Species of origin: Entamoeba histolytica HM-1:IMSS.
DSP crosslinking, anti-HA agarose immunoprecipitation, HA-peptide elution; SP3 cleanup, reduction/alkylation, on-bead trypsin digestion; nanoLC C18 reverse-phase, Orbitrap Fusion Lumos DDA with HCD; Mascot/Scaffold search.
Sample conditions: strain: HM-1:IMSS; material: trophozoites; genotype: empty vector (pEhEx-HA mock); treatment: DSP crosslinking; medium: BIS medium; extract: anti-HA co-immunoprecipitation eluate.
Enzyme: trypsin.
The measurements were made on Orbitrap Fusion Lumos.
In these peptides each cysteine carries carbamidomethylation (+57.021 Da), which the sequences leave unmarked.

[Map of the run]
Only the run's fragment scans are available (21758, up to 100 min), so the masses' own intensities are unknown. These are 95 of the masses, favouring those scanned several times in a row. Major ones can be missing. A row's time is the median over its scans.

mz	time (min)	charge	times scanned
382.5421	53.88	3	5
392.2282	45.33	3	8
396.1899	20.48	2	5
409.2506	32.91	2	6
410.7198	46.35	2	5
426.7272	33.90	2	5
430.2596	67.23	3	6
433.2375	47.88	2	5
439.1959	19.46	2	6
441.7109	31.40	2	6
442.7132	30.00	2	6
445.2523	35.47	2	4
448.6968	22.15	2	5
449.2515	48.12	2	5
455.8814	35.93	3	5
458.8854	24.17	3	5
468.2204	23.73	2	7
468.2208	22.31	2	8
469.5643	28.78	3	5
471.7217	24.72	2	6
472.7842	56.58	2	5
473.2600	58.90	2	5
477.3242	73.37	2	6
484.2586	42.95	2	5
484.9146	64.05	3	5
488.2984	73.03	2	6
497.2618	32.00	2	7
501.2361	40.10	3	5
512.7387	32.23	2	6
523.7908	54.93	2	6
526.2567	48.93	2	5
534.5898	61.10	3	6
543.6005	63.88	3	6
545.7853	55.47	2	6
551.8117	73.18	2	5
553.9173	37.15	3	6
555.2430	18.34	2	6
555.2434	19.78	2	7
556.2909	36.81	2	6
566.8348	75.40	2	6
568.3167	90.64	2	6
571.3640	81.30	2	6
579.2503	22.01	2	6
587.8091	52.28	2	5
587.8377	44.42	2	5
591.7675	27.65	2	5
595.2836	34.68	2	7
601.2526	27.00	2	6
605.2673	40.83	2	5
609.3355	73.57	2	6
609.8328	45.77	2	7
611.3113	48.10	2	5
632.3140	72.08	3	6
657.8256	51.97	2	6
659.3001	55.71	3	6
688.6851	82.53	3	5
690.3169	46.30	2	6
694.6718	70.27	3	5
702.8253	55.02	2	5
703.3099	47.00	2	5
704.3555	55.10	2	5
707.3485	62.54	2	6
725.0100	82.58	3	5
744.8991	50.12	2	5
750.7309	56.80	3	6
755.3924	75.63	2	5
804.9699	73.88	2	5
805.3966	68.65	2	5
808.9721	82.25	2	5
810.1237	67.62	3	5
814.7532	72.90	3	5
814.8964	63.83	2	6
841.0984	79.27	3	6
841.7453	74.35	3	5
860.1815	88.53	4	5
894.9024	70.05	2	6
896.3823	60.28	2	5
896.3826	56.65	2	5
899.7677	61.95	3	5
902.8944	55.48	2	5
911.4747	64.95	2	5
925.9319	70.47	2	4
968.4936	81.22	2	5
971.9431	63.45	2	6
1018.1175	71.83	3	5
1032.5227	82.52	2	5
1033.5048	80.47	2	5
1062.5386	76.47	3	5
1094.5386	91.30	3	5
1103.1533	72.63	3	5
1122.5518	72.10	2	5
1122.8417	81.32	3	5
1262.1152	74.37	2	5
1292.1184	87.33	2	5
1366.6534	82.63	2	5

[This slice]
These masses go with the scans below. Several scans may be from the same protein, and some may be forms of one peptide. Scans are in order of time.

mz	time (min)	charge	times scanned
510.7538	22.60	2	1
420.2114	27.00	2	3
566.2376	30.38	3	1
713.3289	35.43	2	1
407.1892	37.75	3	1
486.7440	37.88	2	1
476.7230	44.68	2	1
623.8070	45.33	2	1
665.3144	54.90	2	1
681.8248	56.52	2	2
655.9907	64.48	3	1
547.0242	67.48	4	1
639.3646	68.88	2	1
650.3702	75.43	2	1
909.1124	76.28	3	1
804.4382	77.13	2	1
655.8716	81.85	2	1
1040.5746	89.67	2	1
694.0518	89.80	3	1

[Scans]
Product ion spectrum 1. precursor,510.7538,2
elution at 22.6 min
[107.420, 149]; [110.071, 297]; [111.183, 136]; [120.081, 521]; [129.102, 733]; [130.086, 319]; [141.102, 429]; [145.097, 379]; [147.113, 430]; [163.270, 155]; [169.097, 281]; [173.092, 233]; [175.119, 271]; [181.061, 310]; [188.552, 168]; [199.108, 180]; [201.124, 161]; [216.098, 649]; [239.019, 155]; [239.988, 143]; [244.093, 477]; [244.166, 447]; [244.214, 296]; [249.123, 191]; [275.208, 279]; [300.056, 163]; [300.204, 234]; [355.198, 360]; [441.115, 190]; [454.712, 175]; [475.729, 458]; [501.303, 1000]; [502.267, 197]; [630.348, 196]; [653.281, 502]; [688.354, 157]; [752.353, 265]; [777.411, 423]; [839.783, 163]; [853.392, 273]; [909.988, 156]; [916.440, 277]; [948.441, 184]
Best candidate: NEFEPEKK
Estimated confidence: 99%
Next best: none
Protein: Rab family GTPase (EHI_161030, C4M2S0)
Fragment assignments: y1 at 147.113; y2 at 275.208; y4 at 501.303; y5 at 630.348; y6 at 777.411; b2 at 244.093; y1-H2O at 129.102; y1-NH3 at 130.086; a2 at 216.098; PEK internal at 355.198; immonium F at 120.081

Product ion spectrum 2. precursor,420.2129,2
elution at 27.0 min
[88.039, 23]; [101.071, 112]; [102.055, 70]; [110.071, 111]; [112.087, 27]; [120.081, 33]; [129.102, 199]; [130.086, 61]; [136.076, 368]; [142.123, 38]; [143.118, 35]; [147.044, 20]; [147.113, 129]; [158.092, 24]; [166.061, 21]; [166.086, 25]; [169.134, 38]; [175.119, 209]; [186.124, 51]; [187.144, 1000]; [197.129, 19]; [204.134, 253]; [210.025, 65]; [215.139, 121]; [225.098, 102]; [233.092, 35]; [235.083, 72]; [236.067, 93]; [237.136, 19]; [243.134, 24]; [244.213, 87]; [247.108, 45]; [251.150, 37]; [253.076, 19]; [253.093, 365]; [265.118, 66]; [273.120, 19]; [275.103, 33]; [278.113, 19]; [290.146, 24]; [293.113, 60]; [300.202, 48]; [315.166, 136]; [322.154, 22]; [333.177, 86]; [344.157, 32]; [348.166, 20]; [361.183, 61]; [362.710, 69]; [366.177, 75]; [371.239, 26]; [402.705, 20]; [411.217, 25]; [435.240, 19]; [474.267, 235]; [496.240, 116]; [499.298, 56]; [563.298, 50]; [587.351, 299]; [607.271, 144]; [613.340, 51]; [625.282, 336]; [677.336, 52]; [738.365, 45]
Best candidate: TIEYEGK
Estimated confidence: 99%
Next best: none
Protein: Rab family GTPase (EHI_161030, C4M2S0)
Fragment assignments: y1 at 147.113; y2 at 204.134; y3 at 333.177; y4 at 496.240; y5 at 625.282; y6 at 738.365; b2 at 215.139; y1-H2O at 129.102; y1-NH3 at 130.086; y2-H2O at 186.124; y3-H2O at 315.166; y5-H2O at 607.271; b2-H2O at 197.129; a2 at 187.144; IE internal at 243.134; EY-CO internal at 265.118; EY-H2O internal at 275.103; EY internal at 293.113; immonium E at 102.055; immonium Y at 136.076

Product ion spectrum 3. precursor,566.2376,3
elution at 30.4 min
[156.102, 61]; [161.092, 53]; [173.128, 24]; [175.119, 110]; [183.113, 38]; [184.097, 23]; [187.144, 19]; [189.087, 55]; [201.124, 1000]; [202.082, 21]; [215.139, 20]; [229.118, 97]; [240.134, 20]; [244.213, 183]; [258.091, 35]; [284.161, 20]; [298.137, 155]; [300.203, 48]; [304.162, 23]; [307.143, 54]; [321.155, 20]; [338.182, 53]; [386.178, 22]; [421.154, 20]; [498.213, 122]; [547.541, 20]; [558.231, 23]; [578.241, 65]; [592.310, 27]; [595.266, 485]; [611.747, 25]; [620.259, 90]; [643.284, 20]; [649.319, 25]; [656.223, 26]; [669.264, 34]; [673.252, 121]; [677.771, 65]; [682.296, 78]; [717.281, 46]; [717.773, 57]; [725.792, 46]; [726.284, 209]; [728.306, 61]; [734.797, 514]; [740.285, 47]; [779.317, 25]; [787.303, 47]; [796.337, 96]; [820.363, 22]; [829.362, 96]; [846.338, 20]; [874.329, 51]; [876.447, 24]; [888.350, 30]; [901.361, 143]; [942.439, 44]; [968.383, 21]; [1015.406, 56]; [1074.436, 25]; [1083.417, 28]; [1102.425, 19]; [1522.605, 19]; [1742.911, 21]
Best candidate: DINDRDGDNSPCYR
Estimated confidence: 99%
Next best: none
Protein: G domain-containing protein (EHI_165770, C4MBF1)
Fragment assignments: y1 at 175.119; y2 at 338.182; y3 at 498.213; y4 at 595.266; y4(2+) at 298.137; y5 at 682.296; y6 at 796.337; y8 at 968.383; y9 at 1083.417; y10(2+) at 620.259; y11(2+) at 677.771; y12(2+) at 734.797; b2 at 229.118; b8 at 901.361; b9 at 1015.406; y2-NH3 at 321.155; y4-NH3 at 578.241; y6-NH3 at 779.317; y10-NH3(2+) at 611.747; y11-NH3(2+) at 669.264; y12-H2O(2+) at 725.792; y12-NH3(2+) at 726.284; a2 at 201.124; NS internal at 202.082; PC internal at 258.091; NDR internal at 386.178; PCY internal at 421.154

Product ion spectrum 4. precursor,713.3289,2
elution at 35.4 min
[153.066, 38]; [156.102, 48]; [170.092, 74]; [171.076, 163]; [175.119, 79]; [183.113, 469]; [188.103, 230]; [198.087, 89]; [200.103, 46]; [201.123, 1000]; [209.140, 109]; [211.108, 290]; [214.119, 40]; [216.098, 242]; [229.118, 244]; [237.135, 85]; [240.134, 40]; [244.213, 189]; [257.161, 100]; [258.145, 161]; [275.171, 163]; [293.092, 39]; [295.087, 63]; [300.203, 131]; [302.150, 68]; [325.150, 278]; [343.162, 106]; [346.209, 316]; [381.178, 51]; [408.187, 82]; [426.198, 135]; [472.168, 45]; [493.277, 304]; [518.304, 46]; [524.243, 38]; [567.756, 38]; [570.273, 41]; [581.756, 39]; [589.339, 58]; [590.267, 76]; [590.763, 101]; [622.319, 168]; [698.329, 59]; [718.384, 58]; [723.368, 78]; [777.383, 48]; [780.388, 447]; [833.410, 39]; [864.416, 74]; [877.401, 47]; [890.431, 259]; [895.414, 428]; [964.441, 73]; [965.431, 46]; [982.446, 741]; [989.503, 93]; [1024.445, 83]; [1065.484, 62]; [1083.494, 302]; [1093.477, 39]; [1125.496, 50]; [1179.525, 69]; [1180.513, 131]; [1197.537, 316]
Best candidate: EVNTSDGTEFAQK
Estimated confidence: 99%
Next best: none
Protein: Rab family GTPase (EHI_161030, C4M2S0)
Fragment assignments: y2 at 275.171; y3 at 346.209; y4 at 493.277; y5 at 622.319; y6 at 723.368; y7 at 780.388; y8 at 895.414; y9 at 982.446; y10 at 1083.494; y11 at 1197.537; b2 at 229.118; b3 at 343.162; y2-H2O at 257.161; y2-NH3 at 258.145; y8-H2O at 877.401; y9-H2O at 964.441; y10-H2O at 1065.484; y11-H2O at 1179.525; y11-NH3 at 1180.513; y11-H2O(2+) at 590.267; y11-NH3(2+) at 590.763; b2-H2O at 211.108; b3-H2O at 325.150; b4-H2O at 426.198; a2 at 201.123; NT-CO internal at 188.103; NT-H2O internal at 198.087; AQ internal at 200.103; VN internal at 214.119; NT internal at 216.098

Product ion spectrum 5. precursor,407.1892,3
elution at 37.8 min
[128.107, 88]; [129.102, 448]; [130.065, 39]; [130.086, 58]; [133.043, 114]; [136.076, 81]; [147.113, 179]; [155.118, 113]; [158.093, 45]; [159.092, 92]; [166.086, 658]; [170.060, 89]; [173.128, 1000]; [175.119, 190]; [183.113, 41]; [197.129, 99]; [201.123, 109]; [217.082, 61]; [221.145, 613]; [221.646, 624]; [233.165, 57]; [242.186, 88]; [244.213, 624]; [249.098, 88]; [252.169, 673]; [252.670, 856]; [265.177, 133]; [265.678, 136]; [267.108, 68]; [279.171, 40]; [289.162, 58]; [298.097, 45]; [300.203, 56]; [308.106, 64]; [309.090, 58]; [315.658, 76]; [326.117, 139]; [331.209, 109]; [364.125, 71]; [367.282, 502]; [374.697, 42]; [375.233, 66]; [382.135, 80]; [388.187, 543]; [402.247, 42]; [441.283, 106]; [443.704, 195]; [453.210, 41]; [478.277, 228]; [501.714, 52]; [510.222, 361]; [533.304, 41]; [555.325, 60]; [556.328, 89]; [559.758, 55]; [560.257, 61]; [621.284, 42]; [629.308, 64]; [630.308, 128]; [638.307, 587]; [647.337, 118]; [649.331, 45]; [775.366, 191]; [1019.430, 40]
Best candidate: TVDEHCFGVR
Estimated confidence: 99%
Next best: none
Protein: VPS9 domain-containing protein (EHI_163600, C4M3U1)
Fragment assignments: y1 at 175.119; y3 at 331.209; y4 at 478.277; y5 at 638.307; y6 at 775.366; y6(2+) at 388.187; y8 at 1019.430; y8(2+) at 510.222; y9(2+) at 559.758; b2 at 201.123; y1-NH3 at 158.093; y5-NH3 at 621.284; y7-H2O(2+) at 443.704; b2-H2O at 183.113; a2 at 173.128; DEH-H2O internal at 364.125; DEH internal at 382.135; immonium C(cam) at 133.043; y9(2+) isotope at 560.257

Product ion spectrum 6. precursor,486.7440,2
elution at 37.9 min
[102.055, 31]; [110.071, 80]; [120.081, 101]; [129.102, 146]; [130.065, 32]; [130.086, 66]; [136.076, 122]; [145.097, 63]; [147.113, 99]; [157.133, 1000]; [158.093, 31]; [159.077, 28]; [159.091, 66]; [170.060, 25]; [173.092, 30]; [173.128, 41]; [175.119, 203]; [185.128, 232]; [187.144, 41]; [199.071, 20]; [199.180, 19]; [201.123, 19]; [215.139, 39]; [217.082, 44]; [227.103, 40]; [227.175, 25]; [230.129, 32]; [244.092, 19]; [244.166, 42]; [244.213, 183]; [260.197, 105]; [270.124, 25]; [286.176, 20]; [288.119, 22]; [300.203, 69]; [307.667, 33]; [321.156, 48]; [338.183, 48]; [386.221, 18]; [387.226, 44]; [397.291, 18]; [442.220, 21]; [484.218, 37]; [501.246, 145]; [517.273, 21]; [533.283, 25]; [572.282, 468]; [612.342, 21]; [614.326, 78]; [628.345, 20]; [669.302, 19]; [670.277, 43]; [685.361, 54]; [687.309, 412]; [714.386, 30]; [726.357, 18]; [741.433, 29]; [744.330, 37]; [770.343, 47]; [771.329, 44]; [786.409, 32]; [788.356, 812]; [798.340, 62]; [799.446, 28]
Best candidate: AITDAYYR
Estimated confidence: 99%
Next best: none
Protein: Rab family GTPase (EHI_161030, C4M2S0)
Fragment assignments: y1 at 175.119; y2 at 338.183; y3 at 501.246; y4 at 572.282; y5 at 687.309; y6 at 788.356; b2 at 185.128; b3 at 286.176; y1-NH3 at 158.093; y2-NH3 at 321.156; y3-NH3 at 484.218; y5-H2O at 669.302; y5-NH3 at 670.277; y6-H2O at 770.343; y6-NH3 at 771.329; y7-H2O(2+) at 442.220; a2 at 157.133; IT-CO internal at 187.144; TD-H2O internal at 199.071; IT internal at 215.139; TD internal at 217.082; TDA internal at 288.119; immonium Y at 136.076

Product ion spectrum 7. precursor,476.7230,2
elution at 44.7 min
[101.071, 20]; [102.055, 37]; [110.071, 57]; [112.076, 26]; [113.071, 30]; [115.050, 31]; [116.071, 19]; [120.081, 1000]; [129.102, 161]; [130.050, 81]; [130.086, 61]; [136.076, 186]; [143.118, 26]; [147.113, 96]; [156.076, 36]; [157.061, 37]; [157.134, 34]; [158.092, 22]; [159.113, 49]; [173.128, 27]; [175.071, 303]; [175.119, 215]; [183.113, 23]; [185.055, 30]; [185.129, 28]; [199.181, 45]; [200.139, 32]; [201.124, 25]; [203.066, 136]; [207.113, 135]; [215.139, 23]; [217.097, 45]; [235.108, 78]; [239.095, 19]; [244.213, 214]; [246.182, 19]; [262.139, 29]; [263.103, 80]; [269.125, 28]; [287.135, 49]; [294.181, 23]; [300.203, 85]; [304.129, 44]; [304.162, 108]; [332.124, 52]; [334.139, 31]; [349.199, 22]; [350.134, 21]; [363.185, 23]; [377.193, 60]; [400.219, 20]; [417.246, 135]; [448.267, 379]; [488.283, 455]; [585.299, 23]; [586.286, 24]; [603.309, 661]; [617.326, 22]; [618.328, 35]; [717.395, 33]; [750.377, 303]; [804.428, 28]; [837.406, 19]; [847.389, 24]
Best candidate: DSFDAIER
Estimated confidence: 99%
Next best: none
Protein: Rab family GTPase (EHI_161030, C4M2S0)
Fragment assignments: y1 at 175.119; y2 at 304.162; y3 at 417.246; y4 at 488.283; y5 at 603.309; y6 at 750.377; y7 at 837.406; b2 at 203.066; b3 at 350.134; y1-NH3 at 158.092; y2-NH3 at 287.135; y3-NH3 at 400.219; y5-H2O at 585.299; y5-NH3 at 586.286; b2-H2O at 185.055; b3-H2O at 332.124; a2 at 175.071; AI-CO internal at 157.134; AI internal at 185.129; SF-CO internal at 207.113; SF-H2O internal at 217.097; SF internal at 235.108; FD internal at 263.103; FDA internal at 334.139; immonium E at 102.055; immonium F at 120.081

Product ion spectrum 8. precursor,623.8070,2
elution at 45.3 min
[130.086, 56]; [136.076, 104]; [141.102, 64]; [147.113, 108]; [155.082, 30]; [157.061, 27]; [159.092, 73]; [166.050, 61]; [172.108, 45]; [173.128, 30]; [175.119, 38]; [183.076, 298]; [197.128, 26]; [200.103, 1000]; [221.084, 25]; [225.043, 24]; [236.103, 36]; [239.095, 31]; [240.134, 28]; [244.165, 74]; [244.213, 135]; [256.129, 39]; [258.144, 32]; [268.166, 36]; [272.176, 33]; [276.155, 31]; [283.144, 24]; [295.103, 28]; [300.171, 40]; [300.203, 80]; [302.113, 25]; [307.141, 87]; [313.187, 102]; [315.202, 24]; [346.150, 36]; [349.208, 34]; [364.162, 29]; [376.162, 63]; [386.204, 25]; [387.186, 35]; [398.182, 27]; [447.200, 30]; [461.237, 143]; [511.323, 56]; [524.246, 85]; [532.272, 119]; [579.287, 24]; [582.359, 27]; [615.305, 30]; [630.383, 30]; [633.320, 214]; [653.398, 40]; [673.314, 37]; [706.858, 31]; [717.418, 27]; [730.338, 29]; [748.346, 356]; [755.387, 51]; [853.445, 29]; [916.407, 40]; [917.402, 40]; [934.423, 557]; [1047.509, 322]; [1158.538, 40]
Best candidate: AQIWDTAGQEK
Estimated confidence: 99%
Next best: none
Protein: Rab family GTPase (EHI_161030, C4M2S0)
Fragment assignments: y1 at 147.113; y2 at 276.155; y4 at 461.237; y5 at 532.272; y6 at 633.320; y7 at 748.346; y8 at 934.423; y9 at 1047.509; b2 at 200.103; b3 at 313.187; y1-NH3 at 130.086; y2-H2O at 258.144; y3-H2O at 386.204; y3-NH3 at 387.186; y7-H2O at 730.338; y8-H2O at 916.407; y8-NH3 at 917.402; y10-NH3 at 1158.538; y10-H2O(2+) at 579.287; b2-NH3 at 183.076; a2 at 172.108; IW-CO internal at 272.176; IW internal at 300.171; WD internal at 302.113; immonium W at 159.092
Probably co-isolated: SDKINDLM(+15.99)SESPAITTK (3+, m/z 622.64): y3 at 349.208; y6 at 630.383; b6 at 673.314; y7 at 717.418

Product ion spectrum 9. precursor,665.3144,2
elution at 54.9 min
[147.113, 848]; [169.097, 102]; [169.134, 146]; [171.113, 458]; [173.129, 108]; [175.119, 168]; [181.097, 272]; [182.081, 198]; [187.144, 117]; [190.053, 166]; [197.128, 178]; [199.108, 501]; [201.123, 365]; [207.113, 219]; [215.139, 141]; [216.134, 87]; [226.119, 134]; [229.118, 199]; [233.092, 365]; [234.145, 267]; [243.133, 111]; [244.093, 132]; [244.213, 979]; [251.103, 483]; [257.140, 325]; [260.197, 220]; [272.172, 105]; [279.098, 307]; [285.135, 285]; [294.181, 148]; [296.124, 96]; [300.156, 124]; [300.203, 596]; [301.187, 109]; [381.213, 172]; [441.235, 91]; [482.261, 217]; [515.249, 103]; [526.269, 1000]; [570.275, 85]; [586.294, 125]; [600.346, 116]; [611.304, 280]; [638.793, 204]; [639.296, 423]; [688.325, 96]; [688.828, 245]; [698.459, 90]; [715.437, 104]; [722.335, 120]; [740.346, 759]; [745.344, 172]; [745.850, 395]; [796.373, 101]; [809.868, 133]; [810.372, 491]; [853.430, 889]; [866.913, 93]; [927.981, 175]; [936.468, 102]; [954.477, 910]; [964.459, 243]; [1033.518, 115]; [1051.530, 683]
Best candidate: YDPTIEETFSK
Estimated confidence: 99%
Next best: none
Protein: Ras family GTPase (EHI_004860, C4M081)
Fragment assignments: y1 at 147.113; y2 at 234.145; y3 at 381.213; y4 at 482.261; y5 at 611.304; y6 at 740.346; y7 at 853.430; y8 at 954.477; y9 at 1051.530; y9(2+) at 526.269; b2 at 279.098; y2-H2O at 216.134; y6-H2O at 722.335; y8-H2O at 936.468; y9-H2O at 1033.518; a2 at 251.103; PT-CO internal at 171.113; PT-H2O internal at 181.097; TI-CO internal at 187.144; TI-H2O internal at 197.128; PT internal at 199.108; TI internal at 215.139; IE internal at 243.133; PTIE internal at 441.235; PTIEE internal at 570.275

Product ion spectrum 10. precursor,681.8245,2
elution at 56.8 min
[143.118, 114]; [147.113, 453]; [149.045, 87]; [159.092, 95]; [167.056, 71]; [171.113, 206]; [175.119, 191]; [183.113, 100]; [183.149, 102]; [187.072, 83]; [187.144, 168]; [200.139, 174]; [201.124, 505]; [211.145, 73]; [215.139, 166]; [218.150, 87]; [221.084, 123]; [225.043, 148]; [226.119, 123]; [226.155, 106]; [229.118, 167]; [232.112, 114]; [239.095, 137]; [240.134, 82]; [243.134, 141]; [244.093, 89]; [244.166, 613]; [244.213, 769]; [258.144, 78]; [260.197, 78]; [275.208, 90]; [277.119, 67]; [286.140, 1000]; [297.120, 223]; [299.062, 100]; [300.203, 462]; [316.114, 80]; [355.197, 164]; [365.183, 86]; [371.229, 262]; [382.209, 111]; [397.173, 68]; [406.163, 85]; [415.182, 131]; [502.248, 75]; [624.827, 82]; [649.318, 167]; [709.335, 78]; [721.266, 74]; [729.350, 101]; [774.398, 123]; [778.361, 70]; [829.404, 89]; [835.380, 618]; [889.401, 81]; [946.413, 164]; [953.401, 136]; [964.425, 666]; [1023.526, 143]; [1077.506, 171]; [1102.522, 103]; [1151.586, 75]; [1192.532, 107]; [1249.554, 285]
Best candidate: LGDIEGEFEEPK
Estimated confidence: 99%
Next best: none
Protein: Nucleosome assembly protein, putative (EHI_119340, C4M4Y2)
Fragment assignments: y1 at 147.113; y2 at 244.166; y4 at 502.248; y5 at 649.318; y6 at 778.361; y7 at 835.380; y8 at 964.425; y9 at 1077.506; y10 at 1192.532; y11 at 1249.554; b2 at 171.113; b3 at 286.140; y2-H2O at 226.155; y3-H2O at 355.197; y8-H2O at 946.413; a2 at 143.118; a3 at 258.144; EG internal at 187.072; DI-CO internal at 201.124; IE-CO internal at 215.139; DI internal at 229.118; IE internal at 243.134; EF internal at 277.119; EGE internal at 316.114; EFE internal at 406.163; GDIE internal at 415.182

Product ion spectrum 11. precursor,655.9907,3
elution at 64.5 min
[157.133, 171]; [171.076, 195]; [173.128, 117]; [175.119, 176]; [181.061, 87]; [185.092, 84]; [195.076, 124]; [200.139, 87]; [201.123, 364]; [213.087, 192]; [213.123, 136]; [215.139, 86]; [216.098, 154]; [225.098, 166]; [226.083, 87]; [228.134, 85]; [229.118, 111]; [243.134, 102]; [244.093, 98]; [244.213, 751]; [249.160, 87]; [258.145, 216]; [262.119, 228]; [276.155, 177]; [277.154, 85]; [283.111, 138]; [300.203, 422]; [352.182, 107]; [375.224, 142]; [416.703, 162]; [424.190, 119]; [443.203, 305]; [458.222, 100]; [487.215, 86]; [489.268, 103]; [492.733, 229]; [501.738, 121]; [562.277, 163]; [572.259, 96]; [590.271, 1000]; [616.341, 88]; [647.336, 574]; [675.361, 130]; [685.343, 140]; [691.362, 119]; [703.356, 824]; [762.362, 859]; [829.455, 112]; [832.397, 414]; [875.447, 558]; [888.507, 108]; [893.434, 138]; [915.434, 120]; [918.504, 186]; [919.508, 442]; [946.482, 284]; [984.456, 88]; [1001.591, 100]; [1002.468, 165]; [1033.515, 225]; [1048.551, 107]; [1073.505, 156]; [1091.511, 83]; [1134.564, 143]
Best candidate: HSAFFIETSALDGTNVEK
Estimated confidence: 99%
Next best: none
Protein: Rab family GTPase (EHI_161030, C4M2S0)
Fragment assignments: y2 at 276.155; y3 at 375.224; y4 at 489.268; y6 at 647.336; y7 at 762.362; y8 at 875.447; y9 at 946.482; y10 at 1033.515; y11 at 1134.564; b2 at 225.098; b4 at 443.203; b5 at 590.271; b6 at 703.356; b6(2+) at 352.182; b7 at 832.397; b7(2+) at 416.703; b10 at 1091.511; y2-H2O at 258.145; b5-H2O at 572.259; b6-H2O at 685.343; b8-H2O at 915.434; b8-H2O(2+) at 458.222; b9-H2O at 1002.468; b9-H2O(2+) at 501.738; b10-H2O at 1073.505; a5 at 562.277; a6 at 675.361; LD-CO internal at 201.123; IE-CO internal at 215.139; TN internal at 216.098; LD internal at 229.118; IE internal at 243.134

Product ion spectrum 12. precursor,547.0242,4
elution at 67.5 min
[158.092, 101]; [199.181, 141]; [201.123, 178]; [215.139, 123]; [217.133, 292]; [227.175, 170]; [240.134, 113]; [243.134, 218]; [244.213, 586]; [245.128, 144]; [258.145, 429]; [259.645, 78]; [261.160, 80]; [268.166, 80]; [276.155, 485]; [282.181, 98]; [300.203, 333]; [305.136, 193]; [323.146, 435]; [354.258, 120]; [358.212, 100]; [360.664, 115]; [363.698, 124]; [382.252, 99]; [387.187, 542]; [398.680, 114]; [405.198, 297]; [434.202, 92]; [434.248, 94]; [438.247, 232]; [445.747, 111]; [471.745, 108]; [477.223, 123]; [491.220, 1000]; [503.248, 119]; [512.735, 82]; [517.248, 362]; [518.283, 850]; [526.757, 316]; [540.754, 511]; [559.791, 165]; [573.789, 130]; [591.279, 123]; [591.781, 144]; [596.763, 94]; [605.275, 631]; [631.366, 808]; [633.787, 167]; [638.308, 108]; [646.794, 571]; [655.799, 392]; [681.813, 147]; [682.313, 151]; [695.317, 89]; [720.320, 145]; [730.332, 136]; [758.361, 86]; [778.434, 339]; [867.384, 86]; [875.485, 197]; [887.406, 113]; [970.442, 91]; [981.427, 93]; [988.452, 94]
Best candidate: NAHPYHFNVETPFLLEEK
Estimated confidence: 99%
Next best: none
Protein: VPS9 domain-containing protein (EHI_163600, C4M3U1)
Fragment assignments: y2 at 276.155; y3 at 405.198; y4 at 518.283; y4(2+) at 259.645; y5 at 631.366; y6 at 778.434; y7 at 875.485; y7(2+) at 438.247; b3 at 323.146; b6 at 720.320; b6(2+) at 360.664; b7 at 867.384; b7(2+) at 434.202; b8 at 981.427; b8(2+) at 491.220; b9(2+) at 540.754; b10(2+) at 605.275; b11(2+) at 655.799; y2-H2O at 258.145; y3-H2O at 387.187; b3-H2O at 305.136; b10-NH3(2+) at 596.763; b11-H2O(2+) at 646.794; b12-H2O(2+) at 695.317; a2 at 158.092; LL-CO internal at 199.181; LE-CO internal at 215.139; PF-CO internal at 217.133; LL internal at 227.175; LE internal at 243.134; PF internal at 245.128; FL internal at 261.160; PFL internal at 358.212; PYHFNV internal at 758.361

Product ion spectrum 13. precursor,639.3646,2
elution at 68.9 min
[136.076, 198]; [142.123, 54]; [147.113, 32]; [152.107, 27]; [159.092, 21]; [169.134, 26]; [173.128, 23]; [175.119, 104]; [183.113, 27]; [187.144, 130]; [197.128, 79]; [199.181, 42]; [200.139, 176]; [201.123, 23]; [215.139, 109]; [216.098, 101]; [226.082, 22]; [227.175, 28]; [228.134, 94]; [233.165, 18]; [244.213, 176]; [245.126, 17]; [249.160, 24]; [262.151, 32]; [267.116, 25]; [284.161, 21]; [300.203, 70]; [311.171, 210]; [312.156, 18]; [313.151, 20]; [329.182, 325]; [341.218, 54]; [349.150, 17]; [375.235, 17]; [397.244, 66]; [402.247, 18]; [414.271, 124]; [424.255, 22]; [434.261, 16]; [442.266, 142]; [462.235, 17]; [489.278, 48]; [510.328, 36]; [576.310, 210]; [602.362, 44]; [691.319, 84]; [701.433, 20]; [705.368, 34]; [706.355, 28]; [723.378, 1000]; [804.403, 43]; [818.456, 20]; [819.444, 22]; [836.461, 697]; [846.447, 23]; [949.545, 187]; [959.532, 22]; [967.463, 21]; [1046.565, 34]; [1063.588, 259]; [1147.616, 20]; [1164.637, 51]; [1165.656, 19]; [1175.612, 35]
Best candidate: LTNLIFSNISR
Estimated confidence: 99%
Next best: none
Protein: VPS9 domain-containing protein (EHI_163600, C4M3U1)
Fragment assignments: y1 at 175.119; y2 at 262.151; y3 at 375.235; y4 at 489.278; y5 at 576.310; y6 at 723.378; y7 at 836.461; y8 at 949.545; y9 at 1063.588; y10 at 1164.637; b2 at 215.139; b3 at 329.182; b4 at 442.266; y2-NH3 at 245.126; y6-H2O at 705.368; y6-NH3 at 706.355; y7-H2O at 818.456; y9-NH3 at 1046.565; y10-NH3 at 1147.616; b2-H2O at 197.128; b3-H2O at 311.171; b3-NH3 at 312.156; b4-H2O at 424.255; a2 at 187.144; a4 at 414.271; IS-CO internal at 173.128; IS-H2O internal at 183.113; LI-CO internal at 199.181; NL-CO internal at 200.139; IS internal at 201.123; TN internal at 216.098; LI internal at 227.175; NL internal at 228.134; NLI internal at 341.218; FSN internal at 349.150; IFSN internal at 462.235

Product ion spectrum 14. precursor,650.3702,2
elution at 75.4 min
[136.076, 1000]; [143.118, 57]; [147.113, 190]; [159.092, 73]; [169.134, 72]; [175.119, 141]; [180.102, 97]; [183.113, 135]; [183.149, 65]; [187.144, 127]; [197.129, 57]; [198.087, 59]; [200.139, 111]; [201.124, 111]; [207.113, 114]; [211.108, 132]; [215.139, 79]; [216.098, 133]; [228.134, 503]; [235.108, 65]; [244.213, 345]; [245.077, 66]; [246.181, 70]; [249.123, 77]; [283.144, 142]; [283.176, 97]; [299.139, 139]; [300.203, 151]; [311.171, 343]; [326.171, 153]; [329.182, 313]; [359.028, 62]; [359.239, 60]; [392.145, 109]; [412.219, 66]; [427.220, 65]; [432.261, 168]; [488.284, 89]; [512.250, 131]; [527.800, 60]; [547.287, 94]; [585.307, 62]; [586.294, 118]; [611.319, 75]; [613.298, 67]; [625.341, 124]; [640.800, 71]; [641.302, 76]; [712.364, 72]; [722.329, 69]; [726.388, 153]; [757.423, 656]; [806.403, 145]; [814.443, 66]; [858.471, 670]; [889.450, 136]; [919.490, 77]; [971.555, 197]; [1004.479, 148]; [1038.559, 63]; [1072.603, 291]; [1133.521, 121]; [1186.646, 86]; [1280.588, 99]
Best candidate: INTITPLDWVK
Estimated confidence: 99%
Next best: none
Protein: Nucleosome assembly protein, putative (EHI_119340, C4M4Y2)
Fragment assignments: y1 at 147.113; y2 at 246.181; y3 at 432.261; y4 at 547.287; y6 at 757.423; y7 at 858.471; y8 at 971.555; y9 at 1072.603; y10 at 1186.646; b2 at 228.134; b3 at 329.182; y9-H2O(2+) at 527.800; b2-NH3 at 211.108; b3-H2O at 311.171; a2 at 200.139; TI-CO internal at 187.144; TI-H2O internal at 197.129; NT-H2O internal at 198.087; TI internal at 215.139; NT internal at 216.098; PLD internal at 326.171; TPLD internal at 427.220; PLDW internal at 512.250; PLDWV internal at 611.319; immonium W at 159.092
Probably co-isolated: KLYEGTGGIAYYFEDYTHEALR (4+, m/z 649.82): y1 at 175.119; y3 at 359.239; y4 at 488.284; y5 at 625.341; y6 at 726.388; b8 at 806.403; y7 at 889.450; b9 at 919.490; y8 at 1004.479; y9 at 1133.521; y10 at 1280.588

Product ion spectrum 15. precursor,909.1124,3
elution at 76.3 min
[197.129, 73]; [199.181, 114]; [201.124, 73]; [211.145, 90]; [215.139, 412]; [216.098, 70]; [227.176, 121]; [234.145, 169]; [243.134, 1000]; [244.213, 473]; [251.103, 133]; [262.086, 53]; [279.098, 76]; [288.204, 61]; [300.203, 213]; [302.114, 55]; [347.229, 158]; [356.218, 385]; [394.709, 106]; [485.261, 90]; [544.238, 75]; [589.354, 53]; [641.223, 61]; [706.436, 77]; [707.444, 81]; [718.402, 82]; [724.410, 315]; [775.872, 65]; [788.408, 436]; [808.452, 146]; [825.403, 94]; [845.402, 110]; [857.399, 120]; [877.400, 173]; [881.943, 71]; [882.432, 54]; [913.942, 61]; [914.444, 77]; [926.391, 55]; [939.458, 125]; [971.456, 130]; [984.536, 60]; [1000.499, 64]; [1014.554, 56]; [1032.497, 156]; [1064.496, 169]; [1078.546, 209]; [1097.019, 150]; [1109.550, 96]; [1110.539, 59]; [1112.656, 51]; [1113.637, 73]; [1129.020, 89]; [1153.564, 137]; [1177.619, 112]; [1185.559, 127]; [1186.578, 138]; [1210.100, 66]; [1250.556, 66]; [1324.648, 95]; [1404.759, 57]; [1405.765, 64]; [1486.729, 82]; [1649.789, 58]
Best candidate: LEILEWDIYGDKSDM(+15.99)IPM(+15.99)QQIR
Estimated confidence: 90%
Next best: none
Protein: VPS9 domain-containing protein (EHI_163600, C4M3U1)
Fragment assignments: y2 at 288.204; y6 at 788.408; y6(2+) at 394.709; y13(2+) at 775.872; y14(2+) at 857.399; y15(2+) at 913.942; y16(2+) at 971.456; y17(2+) at 1064.496; y18(2+) at 1129.020; y19(2+) at 1185.559; b2 at 243.134; b3 at 356.218; y6-CH4SO at 724.410; y8-CH4SO at 984.536; y13-CH4SO at 1486.729; y14-CH4SO at 1649.789; y14-CH4SO(2+) at 825.403; y15-CH4SO(2+) at 881.943; y16-CH4SO(2+) at 939.458; y17-CH4SO(2+) at 1032.497; y18-CH4SO(2+) at 1097.019; y19-CH4SO(2+) at 1153.564; a2 at 215.139; EILE internal at 485.261; LEWD internal at 544.238; y15(2+) isotope at 914.444

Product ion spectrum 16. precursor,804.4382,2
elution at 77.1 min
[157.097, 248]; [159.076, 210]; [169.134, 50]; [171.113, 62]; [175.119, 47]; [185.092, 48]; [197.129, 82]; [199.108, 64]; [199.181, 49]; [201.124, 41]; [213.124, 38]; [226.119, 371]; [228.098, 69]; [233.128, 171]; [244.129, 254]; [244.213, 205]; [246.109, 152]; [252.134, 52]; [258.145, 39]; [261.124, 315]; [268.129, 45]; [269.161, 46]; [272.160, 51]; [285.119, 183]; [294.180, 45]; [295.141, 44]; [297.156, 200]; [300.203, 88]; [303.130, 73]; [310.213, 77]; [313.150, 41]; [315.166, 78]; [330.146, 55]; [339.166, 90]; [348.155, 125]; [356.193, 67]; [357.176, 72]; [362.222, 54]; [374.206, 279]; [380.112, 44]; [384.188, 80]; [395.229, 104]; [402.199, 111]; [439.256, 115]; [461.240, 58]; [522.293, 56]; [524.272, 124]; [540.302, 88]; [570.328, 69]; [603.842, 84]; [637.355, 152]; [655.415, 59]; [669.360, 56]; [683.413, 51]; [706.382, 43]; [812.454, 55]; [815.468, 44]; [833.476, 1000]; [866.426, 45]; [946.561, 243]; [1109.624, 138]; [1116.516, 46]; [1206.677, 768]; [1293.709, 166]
Best candidate: GVSASPYLPVIETFK
Estimated confidence: 99%
Next best: none
Protein: VPS9 domain-containing protein (EHI_163600, C4M3U1)
Fragment assignments: y2 at 294.180; y3 at 395.229; y4 at 524.272; y5 at 637.355; y7 at 833.476; y8 at 946.561; y9 at 1109.624; y10 at 1206.677; y10(2+) at 603.842; y11 at 1293.709; b2 at 157.097; b3 at 244.129; b4 at 315.166; b5 at 402.199; y7-H2O at 815.468; b3-H2O at 226.119; b4-H2O at 297.156; b5-H2O at 384.188; a5 at 374.206; SA internal at 159.076; PV-CO internal at 169.134; SP internal at 185.092; PV internal at 197.129; SAS-H2O internal at 228.098; PY-CO internal at 233.128; SAS internal at 246.109; VSA internal at 258.145; PY internal at 261.124; LPV internal at 310.213; SPY-H2O internal at 330.146; SPY internal at 348.155; PVIE internal at 439.256; SPYL internal at 461.240; PVIET internal at 540.302; PYLPV internal at 570.328; PYLPVI internal at 683.413

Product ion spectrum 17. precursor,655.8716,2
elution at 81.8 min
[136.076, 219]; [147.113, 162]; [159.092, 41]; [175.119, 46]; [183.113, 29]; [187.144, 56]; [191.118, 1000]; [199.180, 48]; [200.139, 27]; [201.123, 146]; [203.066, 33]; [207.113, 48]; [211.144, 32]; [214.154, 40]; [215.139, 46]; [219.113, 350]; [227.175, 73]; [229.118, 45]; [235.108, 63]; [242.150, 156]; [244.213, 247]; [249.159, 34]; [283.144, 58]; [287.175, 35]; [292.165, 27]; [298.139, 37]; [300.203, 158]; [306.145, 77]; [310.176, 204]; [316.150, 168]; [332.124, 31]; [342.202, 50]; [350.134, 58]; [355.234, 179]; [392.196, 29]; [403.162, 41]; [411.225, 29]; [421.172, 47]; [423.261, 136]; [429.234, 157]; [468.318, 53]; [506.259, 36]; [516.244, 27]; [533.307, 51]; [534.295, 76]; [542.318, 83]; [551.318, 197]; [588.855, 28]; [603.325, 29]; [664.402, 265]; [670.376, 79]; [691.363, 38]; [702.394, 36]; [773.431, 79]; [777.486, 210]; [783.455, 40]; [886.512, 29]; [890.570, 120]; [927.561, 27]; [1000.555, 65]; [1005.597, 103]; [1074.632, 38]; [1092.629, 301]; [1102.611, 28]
Best candidate: AFSDLLIQIYK
Estimated confidence: 99%
Next best: none
Protein: Rab family GTPase (EHI_161030, C4M2S0)
Fragment assignments: y1 at 147.113; y2 at 310.176; y3 at 423.261; y4 at 551.318; y5 at 664.402; y6 at 777.486; y7 at 890.570; y8 at 1005.597; y9 at 1092.629; b2 at 219.113; b3 at 306.145; b4 at 421.172; y2-H2O at 292.165; y4-H2O at 533.307; y4-NH3 at 534.295; b4-H2O at 403.162; b5-H2O at 516.244; a2 at 191.118; LL-CO internal at 199.180; DL-CO internal at 201.123; SD internal at 203.066; FS-CO internal at 207.113; IQ-CO internal at 214.154; LL internal at 227.175; DL internal at 229.118; FS internal at 235.108; IQ internal at 242.150; SDL-H2O internal at 298.139; SDL internal at 316.150; FSD-H2O internal at 332.124; DLL internal at 342.202; FSD internal at 350.134; LIQ internal at 355.234; SDLL internal at 429.234; LLIQ internal at 468.318; immonium Y at 136.076
Probably co-isolated: FYNIAVEWLR (2+, m/z 655.85): y1 at 175.119; y4 at 603.325; y5 at 702.394; y6 at 773.431; y7 at 886.512; y8 at 1000.555

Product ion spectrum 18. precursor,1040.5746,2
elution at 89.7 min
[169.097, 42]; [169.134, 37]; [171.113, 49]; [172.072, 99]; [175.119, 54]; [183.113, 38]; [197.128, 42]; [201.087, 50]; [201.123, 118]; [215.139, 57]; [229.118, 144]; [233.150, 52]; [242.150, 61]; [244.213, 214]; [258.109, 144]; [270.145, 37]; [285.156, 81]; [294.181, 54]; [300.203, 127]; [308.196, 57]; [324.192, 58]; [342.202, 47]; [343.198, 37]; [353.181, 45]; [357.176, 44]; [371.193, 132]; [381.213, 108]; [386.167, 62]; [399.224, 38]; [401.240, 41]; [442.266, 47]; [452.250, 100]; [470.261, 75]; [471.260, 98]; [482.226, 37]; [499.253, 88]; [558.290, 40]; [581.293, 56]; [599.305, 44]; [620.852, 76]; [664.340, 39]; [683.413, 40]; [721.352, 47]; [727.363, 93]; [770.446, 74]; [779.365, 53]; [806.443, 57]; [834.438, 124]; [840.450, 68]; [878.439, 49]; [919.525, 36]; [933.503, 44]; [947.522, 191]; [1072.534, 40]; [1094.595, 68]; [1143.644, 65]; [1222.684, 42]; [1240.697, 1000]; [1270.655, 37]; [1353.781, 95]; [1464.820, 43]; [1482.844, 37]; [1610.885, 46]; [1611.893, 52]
Best candidate: EVLGAEQLPPLYSYLLFK
Estimated confidence: 99%
Next best: none
Protein: VPS9 domain-containing protein (EHI_163600, C4M3U1)
Fragment assignments: y2 at 294.181; y5 at 683.413; y6 at 770.446; y7 at 933.503; y9 at 1143.644; y10 at 1240.697; y10(2+) at 620.852; y11 at 1353.781; y13 at 1610.885; b2 at 229.118; b3 at 342.202; b4 at 399.224; b5 at 470.261; b6 at 599.305; b7 at 727.363; b8 at 840.450; y10-H2O at 1222.684; y12-NH3 at 1464.820; b3-H2O at 324.192; b4-H2O at 381.213; b5-H2O at 452.250; b6-H2O at 581.293; a2 at 201.123; a5 at 442.266; LG internal at 171.113; AE internal at 201.087; QL internal at 242.150; EQ internal at 258.109; LPP internal at 308.196; EQL-H2O internal at 353.181; EQL internal at 371.193; GAEQ internal at 386.167; PPLY internal at 471.260; PPLYS internal at 558.290; PPLYSY internal at 721.352; y13 isotope at 1611.893

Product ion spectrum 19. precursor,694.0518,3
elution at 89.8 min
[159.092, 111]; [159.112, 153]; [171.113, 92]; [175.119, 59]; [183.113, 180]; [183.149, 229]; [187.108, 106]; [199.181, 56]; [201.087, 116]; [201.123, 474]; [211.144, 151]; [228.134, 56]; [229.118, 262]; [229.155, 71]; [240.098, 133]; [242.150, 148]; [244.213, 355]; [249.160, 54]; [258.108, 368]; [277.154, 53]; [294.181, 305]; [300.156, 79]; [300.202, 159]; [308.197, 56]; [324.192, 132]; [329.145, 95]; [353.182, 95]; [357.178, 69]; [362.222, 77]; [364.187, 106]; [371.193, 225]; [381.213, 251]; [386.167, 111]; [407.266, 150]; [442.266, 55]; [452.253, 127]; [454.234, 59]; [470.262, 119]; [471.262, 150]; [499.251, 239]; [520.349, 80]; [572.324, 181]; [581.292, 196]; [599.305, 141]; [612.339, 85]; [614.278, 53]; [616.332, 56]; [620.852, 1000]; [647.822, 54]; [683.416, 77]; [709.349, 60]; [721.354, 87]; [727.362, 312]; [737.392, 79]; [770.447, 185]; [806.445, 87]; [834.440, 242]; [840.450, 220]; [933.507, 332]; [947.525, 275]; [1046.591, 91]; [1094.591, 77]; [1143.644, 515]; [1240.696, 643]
The same neutral mass as scan 18, at another charge and at about the same time. Shared peaks include scan 18's b8, y2, y5, y6, y7, y9, y10 and y10(2+).
Best candidate: EVLGAEQLPPLYSYLLFK
Estimated confidence: 99%
Next best: none
Protein: VPS9 domain-containing protein (EHI_163600, C4M3U1)
Fragment assignments: y2 at 294.181; y3 at 407.266; y4 at 520.349; y5 at 683.416; y6 at 770.447; y7 at 933.507; y8 at 1046.591; y9 at 1143.644; y9(2+) at 572.324; y10 at 1240.696; y10(2+) at 620.852; b2 at 229.118; b5 at 470.262; b6 at 599.305; b7 at 727.362; b8 at 840.450; y2-NH3 at 277.154; y10-NH3(2+) at 612.339; b3-H2O at 324.192; b4-H2O at 381.213; b5-H2O at 452.253; b6-H2O at 581.292; b7-H2O at 709.349; a2 at 201.123; a5 at 442.266; LG internal at 171.113; LP-CO internal at 183.149; AE internal at 201.087; LP internal at 211.144; EQ-H2O internal at 240.098; QL internal at 242.150; EQ internal at 258.108; LPP internal at 308.197; AEQ internal at 329.145; EQL-H2O internal at 353.182; LYS internal at 364.187; EQL internal at 371.193; GAEQ internal at 386.167; PPLY internal at 471.262; PPLYSY internal at 721.354

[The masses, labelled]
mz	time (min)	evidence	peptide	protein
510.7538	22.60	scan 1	NEFEPEKK	Rab family GTPase (C4M2S0)
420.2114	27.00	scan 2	TIEYEGK	Rab family GTPase (C4M2S0)
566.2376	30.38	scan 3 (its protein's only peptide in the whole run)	DINDRDGDNSPCYR	G domain-containing protein (C4MBF1) (rests on one peptide)
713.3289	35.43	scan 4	EVNTSDGTEFAQK	Rab family GTPase (C4M2S0)
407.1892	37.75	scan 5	TVDEHCFGVR	VPS9 domain-containing protein (C4M3U1)
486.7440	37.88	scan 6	AITDAYYR	Rab family GTPase (C4M2S0)
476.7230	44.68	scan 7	DSFDAIER	Rab family GTPase (C4M2S0)
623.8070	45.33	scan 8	AQIWDTAGQEK	Rab family GTPase (C4M2S0)
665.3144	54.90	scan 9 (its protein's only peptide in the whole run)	YDPTIEETFSK	Ras family GTPase (C4M081) (rests on one peptide)
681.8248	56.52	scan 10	LGDIEGEFEEPK	Nucleosome assembly protein, putative (C4M4Y2)
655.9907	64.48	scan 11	HSAFFIETSALDGTNVEK	Rab family GTPase (C4M2S0)
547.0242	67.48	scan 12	NAHPYHFNVETPFLLEEK	VPS9 domain-containing protein (C4M3U1)
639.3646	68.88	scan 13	LTNLIFSNISR	VPS9 domain-containing protein (C4M3U1)
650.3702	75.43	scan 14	INTITPLDWVK	Nucleosome assembly protein, putative (C4M4Y2)
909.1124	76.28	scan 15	LEILEWDIYGDKSDM(+15.99)IPM(+15.99)QQIR	VPS9 domain-containing protein (C4M3U1)
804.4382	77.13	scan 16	GVSASPYLPVIETFK	VPS9 domain-containing protein (C4M3U1)
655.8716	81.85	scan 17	AFSDLLIQIYK	Rab family GTPase (C4M2S0)
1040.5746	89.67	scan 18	EVLGAEQLPPLYSYLLFK	VPS9 domain-containing protein (C4M3U1)
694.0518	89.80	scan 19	EVLGAEQLPPLYSYLLFK	VPS9 domain-containing protein (C4M3U1)

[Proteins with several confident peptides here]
- Scans 1, 2, 4, 6, 7, 8, 11 and 17: 8 peptides of Rab family GTPase (EHI_161030, C4M2S0). These scans cover residues 31-38, 49-55, 59-69, 72-79, 94-101 and 130-171 of its 212 residues.
- Scans 5, 12, 13, 15, 16, 18 and 19: 6 peptides of VPS9 domain-containing protein (EHI_163600, C4M3U1). These scans cover residues 326-358, 396-413, 502-511, 515-536 and 594-604 of its 628 residues.
- Scans 10 and 14: 2 peptides of Nucleosome assembly protein, putative (EHI_119340, C4M4Y2). These scans cover residues 183-205 of its 332 residues.